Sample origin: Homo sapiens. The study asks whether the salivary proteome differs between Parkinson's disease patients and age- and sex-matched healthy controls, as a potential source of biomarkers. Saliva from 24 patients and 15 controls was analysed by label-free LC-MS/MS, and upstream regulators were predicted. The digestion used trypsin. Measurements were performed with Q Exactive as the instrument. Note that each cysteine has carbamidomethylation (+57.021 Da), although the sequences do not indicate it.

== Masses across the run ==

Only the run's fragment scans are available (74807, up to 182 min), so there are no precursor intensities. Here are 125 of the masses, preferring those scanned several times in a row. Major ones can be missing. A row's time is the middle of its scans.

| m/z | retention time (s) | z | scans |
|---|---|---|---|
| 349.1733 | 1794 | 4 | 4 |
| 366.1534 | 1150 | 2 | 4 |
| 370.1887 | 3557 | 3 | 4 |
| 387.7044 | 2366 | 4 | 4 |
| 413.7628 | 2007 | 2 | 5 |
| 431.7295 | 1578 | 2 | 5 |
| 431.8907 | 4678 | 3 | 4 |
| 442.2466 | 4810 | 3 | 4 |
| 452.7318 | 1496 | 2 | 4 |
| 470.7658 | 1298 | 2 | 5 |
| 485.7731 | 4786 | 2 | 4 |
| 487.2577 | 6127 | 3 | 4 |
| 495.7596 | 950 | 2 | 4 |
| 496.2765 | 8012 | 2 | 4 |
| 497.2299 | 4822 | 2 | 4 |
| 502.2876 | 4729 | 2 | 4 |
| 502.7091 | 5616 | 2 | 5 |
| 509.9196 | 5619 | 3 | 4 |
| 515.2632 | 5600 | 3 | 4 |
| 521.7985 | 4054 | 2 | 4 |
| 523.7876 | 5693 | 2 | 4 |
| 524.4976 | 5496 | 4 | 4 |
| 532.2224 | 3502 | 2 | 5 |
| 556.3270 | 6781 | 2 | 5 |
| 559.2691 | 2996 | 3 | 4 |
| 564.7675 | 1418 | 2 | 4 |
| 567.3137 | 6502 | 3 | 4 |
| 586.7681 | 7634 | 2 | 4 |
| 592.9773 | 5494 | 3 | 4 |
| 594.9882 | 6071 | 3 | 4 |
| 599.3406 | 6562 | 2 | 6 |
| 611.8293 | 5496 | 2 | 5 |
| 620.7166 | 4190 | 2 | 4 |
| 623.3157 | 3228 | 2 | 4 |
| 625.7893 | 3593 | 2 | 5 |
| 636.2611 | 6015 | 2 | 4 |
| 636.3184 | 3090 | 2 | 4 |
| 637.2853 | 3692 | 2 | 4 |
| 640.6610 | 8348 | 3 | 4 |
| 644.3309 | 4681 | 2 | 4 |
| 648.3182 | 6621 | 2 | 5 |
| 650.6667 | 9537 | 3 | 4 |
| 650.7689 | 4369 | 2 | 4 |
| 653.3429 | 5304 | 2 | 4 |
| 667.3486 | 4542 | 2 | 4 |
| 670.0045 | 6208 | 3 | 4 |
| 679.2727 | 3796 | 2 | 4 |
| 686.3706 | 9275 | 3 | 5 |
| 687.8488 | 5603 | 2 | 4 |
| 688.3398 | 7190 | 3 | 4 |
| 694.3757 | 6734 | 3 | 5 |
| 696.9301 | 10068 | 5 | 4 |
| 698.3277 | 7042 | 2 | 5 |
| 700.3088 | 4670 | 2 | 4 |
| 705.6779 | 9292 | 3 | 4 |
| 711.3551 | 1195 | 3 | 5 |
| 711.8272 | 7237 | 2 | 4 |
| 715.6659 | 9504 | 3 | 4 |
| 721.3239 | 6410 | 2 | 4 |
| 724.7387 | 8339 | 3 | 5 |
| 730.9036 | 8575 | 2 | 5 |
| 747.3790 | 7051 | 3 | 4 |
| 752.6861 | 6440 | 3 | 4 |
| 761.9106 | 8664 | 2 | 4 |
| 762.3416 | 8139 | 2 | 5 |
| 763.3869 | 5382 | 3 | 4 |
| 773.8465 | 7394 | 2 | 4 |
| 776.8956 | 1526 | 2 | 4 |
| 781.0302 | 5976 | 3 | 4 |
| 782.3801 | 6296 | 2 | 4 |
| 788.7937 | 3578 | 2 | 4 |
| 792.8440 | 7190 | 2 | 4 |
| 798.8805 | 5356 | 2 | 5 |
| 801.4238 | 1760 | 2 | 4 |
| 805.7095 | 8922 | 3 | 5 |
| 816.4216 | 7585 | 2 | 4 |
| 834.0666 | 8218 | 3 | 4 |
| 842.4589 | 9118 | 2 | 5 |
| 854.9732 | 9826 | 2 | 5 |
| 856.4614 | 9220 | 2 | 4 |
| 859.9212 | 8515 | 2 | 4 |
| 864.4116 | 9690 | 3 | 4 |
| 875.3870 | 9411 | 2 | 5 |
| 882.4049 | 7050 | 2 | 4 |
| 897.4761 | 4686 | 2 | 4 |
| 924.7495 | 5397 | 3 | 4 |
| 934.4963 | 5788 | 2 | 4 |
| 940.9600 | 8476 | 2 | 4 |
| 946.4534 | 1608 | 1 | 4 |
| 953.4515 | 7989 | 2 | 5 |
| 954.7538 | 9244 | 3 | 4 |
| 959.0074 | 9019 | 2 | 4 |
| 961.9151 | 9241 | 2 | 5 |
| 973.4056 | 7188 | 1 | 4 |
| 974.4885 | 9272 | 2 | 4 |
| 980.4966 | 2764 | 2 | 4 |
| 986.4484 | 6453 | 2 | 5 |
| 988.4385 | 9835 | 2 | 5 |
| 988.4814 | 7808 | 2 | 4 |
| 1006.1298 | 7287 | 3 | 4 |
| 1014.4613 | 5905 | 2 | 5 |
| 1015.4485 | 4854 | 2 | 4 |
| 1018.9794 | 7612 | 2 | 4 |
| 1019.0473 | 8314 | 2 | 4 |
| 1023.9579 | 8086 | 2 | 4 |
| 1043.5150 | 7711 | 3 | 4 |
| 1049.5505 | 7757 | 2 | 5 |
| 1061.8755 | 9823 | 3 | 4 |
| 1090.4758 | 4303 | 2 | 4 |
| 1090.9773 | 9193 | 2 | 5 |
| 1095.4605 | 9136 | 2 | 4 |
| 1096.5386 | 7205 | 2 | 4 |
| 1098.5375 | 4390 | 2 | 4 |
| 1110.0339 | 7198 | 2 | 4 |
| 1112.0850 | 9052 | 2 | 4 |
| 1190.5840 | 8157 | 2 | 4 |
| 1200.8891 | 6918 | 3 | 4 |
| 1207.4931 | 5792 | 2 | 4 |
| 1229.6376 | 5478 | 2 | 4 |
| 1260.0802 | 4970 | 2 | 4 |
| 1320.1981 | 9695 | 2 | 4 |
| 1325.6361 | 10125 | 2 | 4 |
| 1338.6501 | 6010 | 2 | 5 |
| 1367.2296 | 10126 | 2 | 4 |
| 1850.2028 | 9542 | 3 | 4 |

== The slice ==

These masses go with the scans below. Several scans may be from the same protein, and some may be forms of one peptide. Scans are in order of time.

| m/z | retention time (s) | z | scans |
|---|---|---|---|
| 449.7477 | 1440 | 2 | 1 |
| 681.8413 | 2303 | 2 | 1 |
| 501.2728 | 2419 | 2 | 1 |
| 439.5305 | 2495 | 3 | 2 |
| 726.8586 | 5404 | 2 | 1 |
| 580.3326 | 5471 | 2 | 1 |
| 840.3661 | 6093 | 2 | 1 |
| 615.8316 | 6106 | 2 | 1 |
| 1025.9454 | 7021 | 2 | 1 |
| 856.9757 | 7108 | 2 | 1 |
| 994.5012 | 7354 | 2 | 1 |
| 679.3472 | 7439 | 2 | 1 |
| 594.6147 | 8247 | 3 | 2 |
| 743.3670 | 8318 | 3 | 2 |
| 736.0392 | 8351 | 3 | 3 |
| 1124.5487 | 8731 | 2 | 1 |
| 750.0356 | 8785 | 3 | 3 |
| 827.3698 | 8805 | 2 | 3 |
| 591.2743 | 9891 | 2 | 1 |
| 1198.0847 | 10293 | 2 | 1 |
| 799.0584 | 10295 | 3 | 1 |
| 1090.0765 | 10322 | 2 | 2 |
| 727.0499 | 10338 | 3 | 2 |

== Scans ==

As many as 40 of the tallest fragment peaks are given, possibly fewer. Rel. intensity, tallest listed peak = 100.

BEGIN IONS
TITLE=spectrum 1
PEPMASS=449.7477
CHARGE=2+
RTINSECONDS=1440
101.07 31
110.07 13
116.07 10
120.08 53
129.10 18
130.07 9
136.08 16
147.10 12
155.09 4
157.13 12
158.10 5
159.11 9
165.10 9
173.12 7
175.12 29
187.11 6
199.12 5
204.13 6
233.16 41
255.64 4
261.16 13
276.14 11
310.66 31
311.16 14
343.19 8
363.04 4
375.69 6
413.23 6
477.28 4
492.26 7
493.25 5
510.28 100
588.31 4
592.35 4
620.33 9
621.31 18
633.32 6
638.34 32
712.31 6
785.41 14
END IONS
Putative peptide: LFQPTHR
Estimated confidence: near certain
Protein: Lactoperoxidase (LPO, P22079)
Peak labels: 101.07 [immonium Q], 110.07 [immonium H], 120.08 [immonium F], 175.12 [y1], 233.16 [a2], 255.64 [y4++], 261.16 [b2], 276.14 [FQ internal], 310.66 [y5-H2O++], 311.16 [y5-NH3++], 413.23 [y3], 492.26 [y4-H2O], 493.25 [y4-NH3], 510.28 [y4], 620.33 [y5-H2O], 621.31 [y5-NH3], 638.34 [y5], 785.41 [y6]

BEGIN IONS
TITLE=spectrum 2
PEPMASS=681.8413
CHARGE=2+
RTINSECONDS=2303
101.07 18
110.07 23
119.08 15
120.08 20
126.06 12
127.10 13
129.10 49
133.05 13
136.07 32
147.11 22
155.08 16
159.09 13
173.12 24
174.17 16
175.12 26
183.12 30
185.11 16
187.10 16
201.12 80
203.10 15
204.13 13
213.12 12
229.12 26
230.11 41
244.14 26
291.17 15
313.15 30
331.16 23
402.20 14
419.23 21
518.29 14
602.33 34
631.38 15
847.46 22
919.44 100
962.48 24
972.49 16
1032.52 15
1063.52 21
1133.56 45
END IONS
Putative peptide: TQTLPNAAYNNR
Estimated confidence: likely
Protein: Olfactomedin-4 (OLFM4, Q6UX06), if the peptide is right
Peak labels: 101.07 [immonium Q], 136.07 [immonium Y], 230.11 [b2], 313.15 [b3-H2O], 331.16 [b3], 919.44 [y8], 1032.52 [y9], 1133.56 [y10]

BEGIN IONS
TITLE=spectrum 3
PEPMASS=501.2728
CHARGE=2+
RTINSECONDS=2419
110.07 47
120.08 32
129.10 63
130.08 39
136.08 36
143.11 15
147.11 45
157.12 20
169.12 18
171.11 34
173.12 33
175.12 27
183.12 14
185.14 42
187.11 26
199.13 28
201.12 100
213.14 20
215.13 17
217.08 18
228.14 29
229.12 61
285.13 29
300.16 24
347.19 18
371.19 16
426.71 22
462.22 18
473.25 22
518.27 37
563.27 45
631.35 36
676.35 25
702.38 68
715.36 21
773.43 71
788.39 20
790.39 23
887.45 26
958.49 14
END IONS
Putative peptide: DLAAINTQR
Estimated confidence: near certain
Protein: Lactoperoxidase (LPO, P22079)
Peak labels: 175.12 [y1], 201.12 [a2], 300.16 [b3], 371.19 [b4], 518.27 [y4], 631.35 [y5], 702.38 [y6], 773.43 [y7]

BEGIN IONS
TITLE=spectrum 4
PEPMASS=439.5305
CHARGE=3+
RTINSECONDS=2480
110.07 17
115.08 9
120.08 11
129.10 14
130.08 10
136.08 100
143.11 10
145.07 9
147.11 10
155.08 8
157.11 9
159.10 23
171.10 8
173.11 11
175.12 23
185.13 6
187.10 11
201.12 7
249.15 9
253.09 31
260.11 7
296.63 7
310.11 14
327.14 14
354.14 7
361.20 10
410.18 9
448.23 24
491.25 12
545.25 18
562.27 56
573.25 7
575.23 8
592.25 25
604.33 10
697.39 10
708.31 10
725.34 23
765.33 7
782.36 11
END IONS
Putative peptide: DHGQPGYNSWR
Estimated confidence: near certain
Protein: Lactoperoxidase (LPO, P22079)
Peak labels: 110.07 [immonium H], 136.08 [immonium Y], 175.12 [y1], 253.09 [b2], 296.63 [b6++], 310.11 [b3], 361.20 [y2], 448.23 [y3], 545.25 [y4-NH3], 562.27 [y4], 592.25 [b6], 708.31 [y5-NH3], 725.34 [y5], 765.33 [y6-NH3], 782.36 [y6]

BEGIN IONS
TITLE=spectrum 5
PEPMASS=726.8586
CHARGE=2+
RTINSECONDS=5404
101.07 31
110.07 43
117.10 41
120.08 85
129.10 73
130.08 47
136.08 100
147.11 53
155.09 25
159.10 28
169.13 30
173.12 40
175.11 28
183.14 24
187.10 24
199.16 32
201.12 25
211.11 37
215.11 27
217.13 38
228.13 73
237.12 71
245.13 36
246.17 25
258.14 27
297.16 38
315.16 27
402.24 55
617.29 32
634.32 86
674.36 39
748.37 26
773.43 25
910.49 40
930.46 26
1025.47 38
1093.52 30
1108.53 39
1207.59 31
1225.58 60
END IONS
Putative peptide: VQSINYNPFDQK
Estimated confidence: very likely
Protein: Olfactomedin-4 (OLFM4, Q6UX06)
Peak labels: 101.07 [immonium Q], 120.08 [immonium F], 136.08 [immonium Y], 228.13 [b2], 258.14 [y2-NH3], 315.16 [b3], 617.29 [y5-NH3], 634.32 [y5], 748.37 [y6], 1025.47 [y8], 1225.58 [y10]

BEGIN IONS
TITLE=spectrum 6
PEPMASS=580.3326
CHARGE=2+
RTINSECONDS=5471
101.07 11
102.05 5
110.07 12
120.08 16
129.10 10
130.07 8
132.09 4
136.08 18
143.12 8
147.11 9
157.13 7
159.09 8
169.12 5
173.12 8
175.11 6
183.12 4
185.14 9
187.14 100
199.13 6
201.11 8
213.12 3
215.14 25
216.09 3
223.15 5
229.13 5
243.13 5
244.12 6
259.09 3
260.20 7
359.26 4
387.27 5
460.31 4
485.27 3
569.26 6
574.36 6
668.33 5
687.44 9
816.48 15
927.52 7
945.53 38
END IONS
Putative peptide: TLEELNTVLK
Estimated confidence: near certain
Protein: Lactoperoxidase (LPO, P22079)
Peak labels: 187.14 [a2], 215.14 [b2], 259.09 [EE internal], 260.20 [y2], 460.31 [y4], 574.36 [y5], 687.44 [y6], 816.48 [y7], 927.52 [y8-H2O], 945.53 [y8]

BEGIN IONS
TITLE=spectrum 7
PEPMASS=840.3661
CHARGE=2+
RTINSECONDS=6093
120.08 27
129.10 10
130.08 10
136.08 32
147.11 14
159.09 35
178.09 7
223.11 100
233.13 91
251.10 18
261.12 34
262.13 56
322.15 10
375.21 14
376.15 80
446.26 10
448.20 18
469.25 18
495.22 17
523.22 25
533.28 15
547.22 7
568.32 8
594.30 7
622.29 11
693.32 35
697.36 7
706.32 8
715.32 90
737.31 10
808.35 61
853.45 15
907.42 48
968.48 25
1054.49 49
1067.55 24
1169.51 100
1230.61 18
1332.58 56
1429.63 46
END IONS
Putative peptide: SYPYDFVDCSAIDK
Estimated confidence: near certain
Protein: Lactoperoxidase (LPO, P22079)
Peak labels: 120.08 [immonium F], 129.10 [y1-H2O], 136.08 [immonium Y], 147.11 [y1], 223.11 [a2], 233.13 [YP-CO internal], 251.10 [b2], 261.12 [YP internal], 376.15 [PYD internal], 446.26 [y4], 523.22 [PYDF internal], 622.29 [PYDFV internal], 693.32 [y6], 706.32 [y12-H2O++], 715.32 [y12++], 737.31 [PYDFVD internal], 808.35 [y7], 907.42 [y8], 1054.49 [y9], 1169.51 [y10], 1332.58 [y11], 1429.63 [y12]

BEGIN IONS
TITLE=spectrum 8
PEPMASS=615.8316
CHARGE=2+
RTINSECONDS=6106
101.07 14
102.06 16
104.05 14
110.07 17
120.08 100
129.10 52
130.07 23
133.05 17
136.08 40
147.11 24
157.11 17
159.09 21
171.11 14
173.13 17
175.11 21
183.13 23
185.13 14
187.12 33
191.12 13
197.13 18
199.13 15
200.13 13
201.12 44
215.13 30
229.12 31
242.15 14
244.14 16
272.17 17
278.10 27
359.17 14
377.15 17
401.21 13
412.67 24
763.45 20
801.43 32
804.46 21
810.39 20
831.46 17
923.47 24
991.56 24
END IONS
Putative peptide: LDLSPWASVKN at M+1
Estimated confidence: long shot
Protein: Lactoperoxidase (LPO, P22079), if the peptide is right
Peak labels: 159.09 [immonium W], 401.21 [y7++], 801.43 [y7]

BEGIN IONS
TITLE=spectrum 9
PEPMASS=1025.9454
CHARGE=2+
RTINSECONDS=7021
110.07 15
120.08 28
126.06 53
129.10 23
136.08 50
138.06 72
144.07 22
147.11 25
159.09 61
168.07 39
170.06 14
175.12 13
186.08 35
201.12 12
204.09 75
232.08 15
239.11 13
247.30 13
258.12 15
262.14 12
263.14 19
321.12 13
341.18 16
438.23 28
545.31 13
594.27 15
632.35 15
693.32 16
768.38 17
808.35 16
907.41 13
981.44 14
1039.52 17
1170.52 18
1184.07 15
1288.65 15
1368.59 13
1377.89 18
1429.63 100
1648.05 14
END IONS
Against scan 7, this peptide measures about 371.16 Da heavier. Shared peaks include scan 7's y1, y6, y7, y8 and y12.
Putative peptide: WANSYPYDFVDCSAIDK
Estimated confidence: very likely
Protein: Lactoperoxidase (LPO, P22079)
Peak labels: 120.08 [immonium F], 129.10 [y1-H2O], 136.08 [immonium Y], 147.11 [y1], 159.09 [immonium W], 258.12 [b2], 262.14 [y2], 693.32 [y6], 808.35 [y7], 907.41 [y8], 1429.63 [y12]

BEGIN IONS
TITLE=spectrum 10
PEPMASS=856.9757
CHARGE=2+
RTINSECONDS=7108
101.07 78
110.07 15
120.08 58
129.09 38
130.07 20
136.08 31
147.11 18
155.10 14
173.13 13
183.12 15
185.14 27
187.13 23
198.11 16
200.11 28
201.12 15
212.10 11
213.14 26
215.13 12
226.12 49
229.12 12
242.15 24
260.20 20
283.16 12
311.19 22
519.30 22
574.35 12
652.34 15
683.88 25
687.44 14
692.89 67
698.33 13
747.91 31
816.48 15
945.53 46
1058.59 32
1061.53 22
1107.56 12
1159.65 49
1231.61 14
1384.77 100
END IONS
Relative to scan 6, the neutral mass is about 553.29 Da heavier. The peaks in common include that scan's y2, y5, y6, y7 and y8.
Putative peptide: LSQPQTLEELNTVLK
Estimated confidence: near certain
Protein: Lactoperoxidase (LPO, P22079)
Peak labels: 101.07 [immonium Q], 147.11 [y1], 173.13 [a2], 201.12 [b2], 226.12 [QP internal], 260.20 [y2], 574.35 [y5], 683.88 [y12-H2O++], 687.44 [y6], 692.89 [y12++], 698.33 [PQTLEE internal], 747.91 [y13-H2O++], 816.48 [y7], 945.53 [y8], 1058.59 [y9], 1159.65 [y10], 1384.77 [y12]

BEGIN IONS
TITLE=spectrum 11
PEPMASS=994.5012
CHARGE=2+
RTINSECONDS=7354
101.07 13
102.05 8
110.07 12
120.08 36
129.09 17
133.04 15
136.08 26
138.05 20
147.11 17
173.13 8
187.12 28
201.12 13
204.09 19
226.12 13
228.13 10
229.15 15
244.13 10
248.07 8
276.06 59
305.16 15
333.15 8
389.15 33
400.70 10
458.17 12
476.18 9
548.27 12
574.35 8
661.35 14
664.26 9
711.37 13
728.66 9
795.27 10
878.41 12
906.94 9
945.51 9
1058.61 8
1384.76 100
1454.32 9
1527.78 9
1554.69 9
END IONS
Relative to scan 10, the neutral mass is about 275.05 Da heavier. Shared peaks include that scan's y1, y5, y8, y9 and y12. Shifted by that mass: that scan's b2 to 476.18 (b4 here).
Putative peptide: CDLSQPQTLEELNTVLK
Estimated confidence: near certain
Protein: Lactoperoxidase (LPO, P22079)
Peak labels: 101.07 [immonium Q], 102.05 [immonium E], 133.04 [a1], 147.11 [y1], 173.13 [LS-CO internal], 201.12 [LS internal], 226.12 [QP internal], 228.13 [LN internal], 248.07 [a2], 276.06 [b2], 389.15 [b3], 458.17 [b4-H2O], 476.18 [b4], 574.35 [y5], 945.51 [y8], 1058.61 [y9], 1384.76 [y12]

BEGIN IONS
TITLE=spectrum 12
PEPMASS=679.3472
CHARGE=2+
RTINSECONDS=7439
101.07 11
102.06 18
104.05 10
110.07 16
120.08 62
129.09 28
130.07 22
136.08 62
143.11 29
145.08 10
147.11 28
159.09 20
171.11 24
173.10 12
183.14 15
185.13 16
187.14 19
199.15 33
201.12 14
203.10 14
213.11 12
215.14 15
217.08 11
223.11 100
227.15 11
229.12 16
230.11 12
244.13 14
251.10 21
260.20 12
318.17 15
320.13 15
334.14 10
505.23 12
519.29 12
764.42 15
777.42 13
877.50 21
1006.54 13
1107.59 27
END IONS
Putative peptide: SYTELDFELIK
Estimated confidence: near certain
Protein: Olfactomedin-4 (OLFM4, Q6UX06)
Peak labels: 120.08 [immonium F], 136.08 [immonium Y], 223.11 [a2], 251.10 [b2], 260.20 [y2], 334.14 [b3-H2O], 505.23 [ELDF internal], 764.42 [y6], 877.50 [y7], 1006.54 [y8], 1107.59 [y9]

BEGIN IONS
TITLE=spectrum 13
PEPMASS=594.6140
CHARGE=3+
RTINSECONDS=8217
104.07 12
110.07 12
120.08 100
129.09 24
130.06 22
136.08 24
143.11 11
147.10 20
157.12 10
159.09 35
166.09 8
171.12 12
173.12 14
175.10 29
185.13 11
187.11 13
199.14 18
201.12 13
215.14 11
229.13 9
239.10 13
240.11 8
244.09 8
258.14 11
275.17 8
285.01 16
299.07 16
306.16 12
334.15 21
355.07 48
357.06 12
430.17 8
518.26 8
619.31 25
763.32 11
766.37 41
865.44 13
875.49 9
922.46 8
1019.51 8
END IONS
Putative peptide: FWWENPGVFTNEQK
Estimated confidence: near certain
Protein: Lactoperoxidase (LPO, P22079)
Peak labels: 120.08 [immonium F], 159.09 [immonium W], 244.09 [EN internal], 275.17 [y2], 306.16 [a2], 334.15 [b2], 430.17 [WEN internal], 518.26 [y4], 619.31 [y5], 763.32 [b5], 766.37 [y6], 865.44 [y7], 922.46 [y8], 1019.51 [y9]

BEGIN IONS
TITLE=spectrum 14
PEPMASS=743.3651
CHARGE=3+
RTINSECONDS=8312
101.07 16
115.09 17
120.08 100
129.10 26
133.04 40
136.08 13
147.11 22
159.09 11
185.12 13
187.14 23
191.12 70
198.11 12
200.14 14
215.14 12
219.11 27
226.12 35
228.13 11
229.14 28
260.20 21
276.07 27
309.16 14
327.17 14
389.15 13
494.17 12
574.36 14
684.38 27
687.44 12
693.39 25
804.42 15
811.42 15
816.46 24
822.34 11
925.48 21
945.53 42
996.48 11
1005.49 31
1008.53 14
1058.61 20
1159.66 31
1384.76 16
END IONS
Putative peptide: no peptide assigned

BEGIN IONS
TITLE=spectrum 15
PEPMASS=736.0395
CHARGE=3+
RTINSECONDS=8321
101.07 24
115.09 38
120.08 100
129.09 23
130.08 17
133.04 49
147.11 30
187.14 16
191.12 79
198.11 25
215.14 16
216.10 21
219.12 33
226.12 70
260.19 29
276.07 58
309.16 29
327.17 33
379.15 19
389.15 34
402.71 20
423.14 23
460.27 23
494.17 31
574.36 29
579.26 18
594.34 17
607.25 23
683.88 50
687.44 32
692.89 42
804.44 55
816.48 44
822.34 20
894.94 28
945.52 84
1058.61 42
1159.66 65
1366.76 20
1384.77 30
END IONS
Against scan 11, this peptide measures about 218.11 Da heavier. The peaks in common include scan 11's y1, y5, y8, y9 and y12. Shifted by that mass: scan 11's b2 to 494.17 (b4 here), b3 to 607.25 (b5 here).
Putative peptide: AFCDLSQPQTLEELNTVLK
Estimated confidence: near certain
Protein: Lactoperoxidase (LPO, P22079)
Peak labels: 101.07 [immonium Q], 120.08 [immonium F], 133.04 [immonium C(cam)], 147.11 [y1], 191.12 [a2], 215.14 [TL internal], 219.12 [b2], 226.12 [QP internal], 260.19 [y2], 276.07 [CD internal], 309.16 [PQT-H2O internal], 327.17 [PQT internal], 379.15 [b3], 389.15 [CDL internal], 494.17 [b4], 574.36 [y5], 579.26 [a5], 607.25 [b5], 683.88 [y12-H2O++], 687.44 [y6], 692.89 [y12++], 816.48 [y7], 822.34 [b7], 945.52 [y8], 1058.61 [y9], 1159.66 [y10], 1366.76 [y12-H2O], 1384.77 [y12]

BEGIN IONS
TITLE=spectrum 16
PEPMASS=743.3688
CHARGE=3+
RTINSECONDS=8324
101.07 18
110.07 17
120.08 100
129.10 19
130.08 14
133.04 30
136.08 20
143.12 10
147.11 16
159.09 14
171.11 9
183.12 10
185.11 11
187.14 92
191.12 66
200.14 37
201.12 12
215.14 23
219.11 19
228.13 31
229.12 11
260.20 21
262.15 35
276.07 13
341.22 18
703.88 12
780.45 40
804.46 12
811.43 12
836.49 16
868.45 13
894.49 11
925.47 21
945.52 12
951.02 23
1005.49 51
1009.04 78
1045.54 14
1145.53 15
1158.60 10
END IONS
Putative peptide: AFCDLSQPQTLEELNTVLK + a sodium ion in place of a proton (+21.982 Da) (site open)
Estimated confidence: toss-up
Protein: Lactoperoxidase (LPO, P22079), if the peptide is right
Peak labels: 101.07 [immonium Q], 120.08 [immonium F], 129.10 [y1-H2O], 133.04 [immonium C(cam)], 147.11 [y1], 191.12 [a2], 219.11 [b2], 260.20 [y2], 703.88 [y12++], 811.43 [y14++], 925.47 [y16++], 1005.49 [y17++]

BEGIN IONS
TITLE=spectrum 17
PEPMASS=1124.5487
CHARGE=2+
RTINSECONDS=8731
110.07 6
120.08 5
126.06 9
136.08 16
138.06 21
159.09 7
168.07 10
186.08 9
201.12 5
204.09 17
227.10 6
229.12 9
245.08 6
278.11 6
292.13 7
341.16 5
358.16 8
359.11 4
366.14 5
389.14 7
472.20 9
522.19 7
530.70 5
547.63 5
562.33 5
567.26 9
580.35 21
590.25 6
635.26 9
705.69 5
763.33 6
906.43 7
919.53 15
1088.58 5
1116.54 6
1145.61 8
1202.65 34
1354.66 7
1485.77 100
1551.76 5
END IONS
Putative peptide: LDENYQPWGPEPELPLHTL
Estimated confidence: near certain
Protein: Lactoperoxidase (LPO, P22079)
Peak labels: 110.07 [immonium H], 136.08 [immonium Y], 159.09 [immonium W], 201.12 [a2], 227.10 [PE internal], 229.12 [b2], 245.08 [DE internal], 278.11 [NY internal], 292.13 [YQ internal], 341.16 [PWG internal], 358.16 [b3], 472.20 [b4], 522.19 [DENY internal], 562.33 [y5-H2O], 567.26 [PWGPE internal], 580.35 [y5], 635.26 [b5], 763.33 [b6], 919.53 [y8], 1145.61 [y10], 1202.65 [y11], 1485.77 [y13]

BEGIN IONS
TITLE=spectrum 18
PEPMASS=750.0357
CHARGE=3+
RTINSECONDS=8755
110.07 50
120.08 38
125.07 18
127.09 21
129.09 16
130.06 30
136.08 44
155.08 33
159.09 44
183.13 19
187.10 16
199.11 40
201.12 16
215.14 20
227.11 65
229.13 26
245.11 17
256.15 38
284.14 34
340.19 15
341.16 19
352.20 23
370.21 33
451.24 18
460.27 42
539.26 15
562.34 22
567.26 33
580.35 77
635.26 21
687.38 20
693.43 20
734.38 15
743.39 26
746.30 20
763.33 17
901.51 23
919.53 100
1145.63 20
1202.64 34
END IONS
The same neutral mass as scan 17, in a different charge state and at about the same time. The peaks in common include that scan's b5, b6, y5, y8, y10 and y11.
Putative peptide: LDENYQPWGPEPELPLHTL
Estimated confidence: very likely
Protein: Lactoperoxidase (LPO, P22079)
Peak labels: 110.07 [immonium H], 136.08 [immonium Y], 159.09 [immonium W], 215.14 [y2-H2O], 340.19 [PEL internal], 341.16 [PWG internal], 352.20 [y3-H2O], 370.21 [y3], 460.27 [y8++], 562.34 [y5-H2O], 567.26 [PWGPE internal], 580.35 [y5], 635.26 [b5], 687.38 [PELPLH internal], 693.43 [y6], 734.38 [y13-H2O++], 743.39 [y13++], 746.30 [b6-NH3], 763.33 [b6], 901.51 [y8-H2O], 919.53 [y8], 1145.63 [y10], 1202.64 [y11]

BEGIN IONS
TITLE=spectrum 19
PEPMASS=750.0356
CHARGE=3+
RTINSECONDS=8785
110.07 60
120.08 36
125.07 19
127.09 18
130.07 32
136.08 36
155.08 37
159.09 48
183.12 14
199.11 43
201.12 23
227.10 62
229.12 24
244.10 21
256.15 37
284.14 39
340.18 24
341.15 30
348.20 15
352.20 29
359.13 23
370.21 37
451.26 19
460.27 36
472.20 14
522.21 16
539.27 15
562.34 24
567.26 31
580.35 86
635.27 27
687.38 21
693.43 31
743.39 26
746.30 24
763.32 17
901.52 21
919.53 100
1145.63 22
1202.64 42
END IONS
The same precursor as scan 18. Recurring here: scan 18's y3, y5, y6, y8, y8++, y10, y11 and y13++.
Putative peptide: LDENYQPWGPEPELPLHTL
Estimated confidence: near certain
Protein: Lactoperoxidase (LPO, P22079)
Peak labels: 110.07 [immonium H], 136.08 [immonium Y], 159.09 [immonium W], 227.10 [PE internal], 229.12 [b2], 256.15 [PW-CO internal], 284.14 [PW internal], 348.20 [PLH internal], 352.20 [y3-H2O], 370.21 [y3], 451.26 [y8-H2O++], 460.27 [y8++], 472.20 [b4], 562.34 [y5-H2O], 567.26 [PWGPE internal], 580.35 [y5], 635.27 [b5], 687.38 [PELPLH internal], 693.43 [y6], 743.39 [y13++], 746.30 [b6-NH3], 763.32 [b6], 901.52 [y8-H2O], 919.53 [y8], 1145.63 [y10], 1202.64 [y11]

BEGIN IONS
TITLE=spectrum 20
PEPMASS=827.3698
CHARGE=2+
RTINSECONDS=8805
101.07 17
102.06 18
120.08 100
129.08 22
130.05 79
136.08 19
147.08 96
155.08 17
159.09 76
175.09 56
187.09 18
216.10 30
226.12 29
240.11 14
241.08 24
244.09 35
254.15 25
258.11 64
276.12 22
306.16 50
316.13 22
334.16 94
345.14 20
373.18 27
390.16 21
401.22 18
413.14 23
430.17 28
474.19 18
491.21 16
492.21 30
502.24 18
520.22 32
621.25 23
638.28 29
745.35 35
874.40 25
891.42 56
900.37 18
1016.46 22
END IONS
Relative to scan 13, the neutral mass is about 128.10 Da lighter. Recurring here: scan 13's b2. Moved by the same mass: that scan's y4 to 390.16 (y3 here), y5 to 491.21 (y4 here), y6 to 638.28 (y5 here), y9 to 891.42 (y8 here).
Putative peptide: FWWENPGVFTNEQ
Estimated confidence: near certain
Protein: Lactoperoxidase (LPO, P22079)
Peak labels: 101.07 [immonium Q], 102.06 [immonium E], 120.08 [immonium F], 155.08 [PG internal], 159.09 [immonium W], 216.10 [TN internal], 244.09 [EN internal], 254.15 [PGV internal], 258.11 [y2-H2O], 276.12 [y2], 306.16 [a2], 316.13 [WE internal], 334.16 [b2], 390.16 [y3], 401.22 [PGVF internal], 430.17 [WEN internal], 491.21 [y4], 492.21 [FTNE internal], 621.25 [y5-NH3], 638.28 [y5], 874.40 [y8-NH3], 891.42 [y8], 900.37 [b7-NH3], 1016.46 [b8]

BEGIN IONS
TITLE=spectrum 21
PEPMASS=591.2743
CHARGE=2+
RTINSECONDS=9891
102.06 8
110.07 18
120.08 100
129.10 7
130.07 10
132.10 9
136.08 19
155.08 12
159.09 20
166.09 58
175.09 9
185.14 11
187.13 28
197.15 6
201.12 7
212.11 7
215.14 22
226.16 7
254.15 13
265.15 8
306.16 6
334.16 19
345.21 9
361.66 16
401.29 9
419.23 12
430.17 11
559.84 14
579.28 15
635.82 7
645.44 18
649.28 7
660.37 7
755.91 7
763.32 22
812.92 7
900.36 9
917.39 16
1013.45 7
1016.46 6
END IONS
Against scan 20, this peptide measures about 472.19 Da lighter. Shared peaks include that scan's b2 and b8. Shifted by that mass: scan 20's y5 to 166.09 (y1 here), y8 to 419.23 (y4 here).
Putative peptide: FWWENPGVF
Estimated confidence: near certain
Protein: Lactoperoxidase (LPO, P22079)
Peak labels: 102.06 [immonium E], 120.08 [immonium F], 155.08 [PG internal], 159.09 [immonium W], 166.09 [y1], 254.15 [PGV internal], 265.15 [y2], 306.16 [a2], 334.16 [b2], 419.23 [y4], 430.17 [WEN internal], 649.28 [b4], 763.32 [b5], 900.36 [b7-NH3], 917.39 [b7], 1016.46 [b8]

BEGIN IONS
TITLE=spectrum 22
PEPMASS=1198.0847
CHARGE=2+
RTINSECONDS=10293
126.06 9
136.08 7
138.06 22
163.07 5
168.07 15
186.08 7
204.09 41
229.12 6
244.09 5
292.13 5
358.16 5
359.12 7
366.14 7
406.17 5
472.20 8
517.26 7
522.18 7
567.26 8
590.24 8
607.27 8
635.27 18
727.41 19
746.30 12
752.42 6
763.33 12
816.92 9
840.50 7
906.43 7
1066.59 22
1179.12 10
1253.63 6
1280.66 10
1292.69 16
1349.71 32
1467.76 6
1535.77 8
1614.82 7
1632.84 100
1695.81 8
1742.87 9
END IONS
Compared with scan 18, this peptide measures about 147.07 Da heavier. Shared peaks include scan 18's b5 and b6. Shifted by that mass: that scan's y5 to 727.41 (y6 here), y6 to 840.50 (y7 here), y8 to 1066.59 (y9 here), y10 to 1292.69 (y11 here), y11 to 1349.71 (y12 here).
Putative peptide: LDENYQPWGPEPELPLHTLF
Estimated confidence: near certain
Protein: Lactoperoxidase (LPO, P22079)
Peak labels: 136.08 [immonium Y], 229.12 [b2], 244.09 [EN internal], 358.16 [b3], 359.12 [DEN internal], 406.17 [NYQ internal], 472.20 [b4], 522.18 [DENY internal], 567.26 [PWGPE internal], 607.27 [a5], 635.27 [b5], 727.41 [y6], 746.30 [b6-NH3], 763.33 [b6], 816.92 [y14++], 840.50 [y7], 1066.59 [y9], 1292.69 [y11], 1349.71 [y12], 1535.77 [y13], 1614.82 [y14-H2O], 1632.84 [y14], 1742.87 [y15-H2O]

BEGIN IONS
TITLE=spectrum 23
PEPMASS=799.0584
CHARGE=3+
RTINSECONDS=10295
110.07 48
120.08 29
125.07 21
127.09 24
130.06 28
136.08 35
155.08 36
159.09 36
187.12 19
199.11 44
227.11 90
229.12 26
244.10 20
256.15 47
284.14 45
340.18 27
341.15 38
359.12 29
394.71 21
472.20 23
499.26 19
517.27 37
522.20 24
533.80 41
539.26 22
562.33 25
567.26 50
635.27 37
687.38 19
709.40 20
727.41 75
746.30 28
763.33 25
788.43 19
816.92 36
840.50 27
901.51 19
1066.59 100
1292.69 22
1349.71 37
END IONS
Same neutral mass as scan 22, in a different charge state and at about the same time. Recurring here: scan 22's b5, b6, y6, y7, y9, y11, y12 and y14++.
Putative peptide: LDENYQPWGPEPELPLHTLF
Estimated confidence: near certain
Protein: Lactoperoxidase (LPO, P22079)
Peak labels: 110.07 [immonium H], 120.08 [immonium F], 127.09 [GP-CO internal], 136.08 [immonium Y], 155.08 [GP internal], 159.09 [immonium W], 229.12 [b2], 256.15 [PW-CO internal], 284.14 [PW internal], 472.20 [b4], 533.80 [y9++], 562.33 [PLHTL internal], 567.26 [PWGPE internal], 635.27 [b5], 687.38 [PELPLH internal], 709.40 [y6-H2O], 727.41 [y6], 746.30 [b6-NH3], 763.33 [b6], 816.92 [y14++], 840.50 [y7], 1066.59 [y9], 1292.69 [y11], 1349.71 [y12]

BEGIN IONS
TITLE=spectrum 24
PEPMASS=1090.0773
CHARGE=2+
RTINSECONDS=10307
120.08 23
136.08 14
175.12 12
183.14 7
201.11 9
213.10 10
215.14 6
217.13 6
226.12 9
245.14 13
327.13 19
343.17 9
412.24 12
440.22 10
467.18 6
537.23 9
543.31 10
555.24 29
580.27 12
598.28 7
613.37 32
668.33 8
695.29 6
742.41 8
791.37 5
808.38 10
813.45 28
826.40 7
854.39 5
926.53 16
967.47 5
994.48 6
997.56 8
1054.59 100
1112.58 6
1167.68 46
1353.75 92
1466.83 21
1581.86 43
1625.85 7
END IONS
Putative peptide: GTPDNIDIWIGAIAEPLVER
Estimated confidence: near certain
Protein: Lactoperoxidase (LPO, P22079)
Peak labels: 175.12 [y1], 327.13 [PDN internal], 440.22 [PDNI internal], 467.18 [b5-H2O], 555.24 [PDNID internal], 580.27 [b6-H2O], 598.28 [b6], 613.37 [y5], 668.33 [PDNIDI internal], 695.29 [b7-H2O], 742.41 [y6], 808.38 [b8-H2O], 813.45 [y7], 826.40 [b8], 926.53 [y8], 994.48 [b9-H2O], 997.56 [y9], 1054.59 [y10], 1167.68 [y11], 1353.75 [y12], 1466.83 [y13], 1581.86 [y14]

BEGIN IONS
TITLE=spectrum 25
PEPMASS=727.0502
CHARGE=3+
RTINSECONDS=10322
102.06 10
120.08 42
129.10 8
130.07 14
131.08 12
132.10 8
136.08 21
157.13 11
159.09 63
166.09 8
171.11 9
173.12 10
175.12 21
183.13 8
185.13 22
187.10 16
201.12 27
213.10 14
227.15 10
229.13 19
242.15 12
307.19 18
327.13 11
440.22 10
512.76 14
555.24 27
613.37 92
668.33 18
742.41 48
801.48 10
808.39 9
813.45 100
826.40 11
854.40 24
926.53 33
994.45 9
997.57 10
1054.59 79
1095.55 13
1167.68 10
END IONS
Same neutral mass as scan 24, at another charge and at about the same time. The peaks in common include that scan's y1, y5, y6, y7, y8, y9, y10 and y11.
Putative peptide: GTPDNIDIWIGAIAEPLVER
Estimated confidence: very likely
Protein: Lactoperoxidase (LPO, P22079)
Peak labels: 102.06 [immonium E], 131.08 [a2], 157.13 [AI-CO internal], 159.09 [immonium W], 171.11 [IG internal], 175.12 [y1], 185.13 [AI internal], 242.15 [IGA internal], 307.19 [y5++], 327.13 [PDN internal], 440.22 [PDNI internal], 555.24 [PDNID internal], 613.37 [y5], 668.33 [PDNIDI internal], 742.41 [y6], 808.39 [b8-H2O], 813.45 [y7], 826.40 [b8], 926.53 [y8], 994.45 [b9-H2O], 997.57 [y9], 1054.59 [y10], 1167.68 [y11]

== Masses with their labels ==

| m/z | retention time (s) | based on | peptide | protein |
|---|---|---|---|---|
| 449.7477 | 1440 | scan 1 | LFQPTHR | LPO |
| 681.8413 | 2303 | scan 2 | TQTLPNAAYNNR (uncertain) | OLFM4, if the peptide is right |
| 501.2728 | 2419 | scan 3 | DLAAINTQR | LPO |
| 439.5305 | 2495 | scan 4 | DHGQPGYNSWR | LPO |
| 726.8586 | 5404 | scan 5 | VQSINYNPFDQK | OLFM4 |
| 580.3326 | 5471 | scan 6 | TLEELNTVLK | LPO |
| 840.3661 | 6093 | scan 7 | SYPYDFVDCSAIDK | LPO |
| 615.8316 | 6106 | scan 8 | LDLSPWASVKN at M+1 (only a guess) | LPO, if the peptide is right |
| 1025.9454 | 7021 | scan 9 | WANSYPYDFVDCSAIDK | LPO |
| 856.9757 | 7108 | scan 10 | LSQPQTLEELNTVLK | LPO |
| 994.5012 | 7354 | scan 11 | CDLSQPQTLEELNTVLK | LPO |
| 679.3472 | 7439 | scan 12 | SYTELDFELIK | OLFM4 |
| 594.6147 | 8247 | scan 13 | FWWENPGVFTNEQK | LPO |
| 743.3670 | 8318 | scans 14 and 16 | AFCDLSQPQTLEELNTVLK with a sodium ion in place of a proton (+21.982 Da); the site is not settled (only a guess) | LPO, if the peptide is right |
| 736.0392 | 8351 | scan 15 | AFCDLSQPQTLEELNTVLK | LPO |
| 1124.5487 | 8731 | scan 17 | LDENYQPWGPEPELPLHTL | LPO |
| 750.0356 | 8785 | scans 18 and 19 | LDENYQPWGPEPELPLHTL | LPO |
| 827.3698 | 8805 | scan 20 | FWWENPGVFTNEQ | LPO |
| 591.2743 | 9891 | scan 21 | FWWENPGVF | LPO |
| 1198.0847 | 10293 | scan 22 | LDENYQPWGPEPELPLHTLF | LPO |
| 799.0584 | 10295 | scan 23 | LDENYQPWGPEPELPLHTLF | LPO |
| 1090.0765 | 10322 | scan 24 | GTPDNIDIWIGAIAEPLVER | LPO |
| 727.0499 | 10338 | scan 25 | GTPDNIDIWIGAIAEPLVER | LPO |

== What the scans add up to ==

- Scans 1, 3, 4, 6, 7, 9, 10, 11, 13, 15, 17, 18, 19, 20, 21, 22, 23, 24 and 25: 15 peptides of Lactoperoxidase (LPO, P22079). These scans cover residues 478-497, 538-544, 549-557, 560-589, 602-621, 645-658 and 685-701 of its 712 residues. Scans 8 and 16 may belong here too.
- Scans 5 and 12: 2 peptides of Olfactomedin-4 (OLFM4, Q6UX06). These scans cover residues 150-160 and 478-489 of its 510 residues. Scan 2 may belong here too.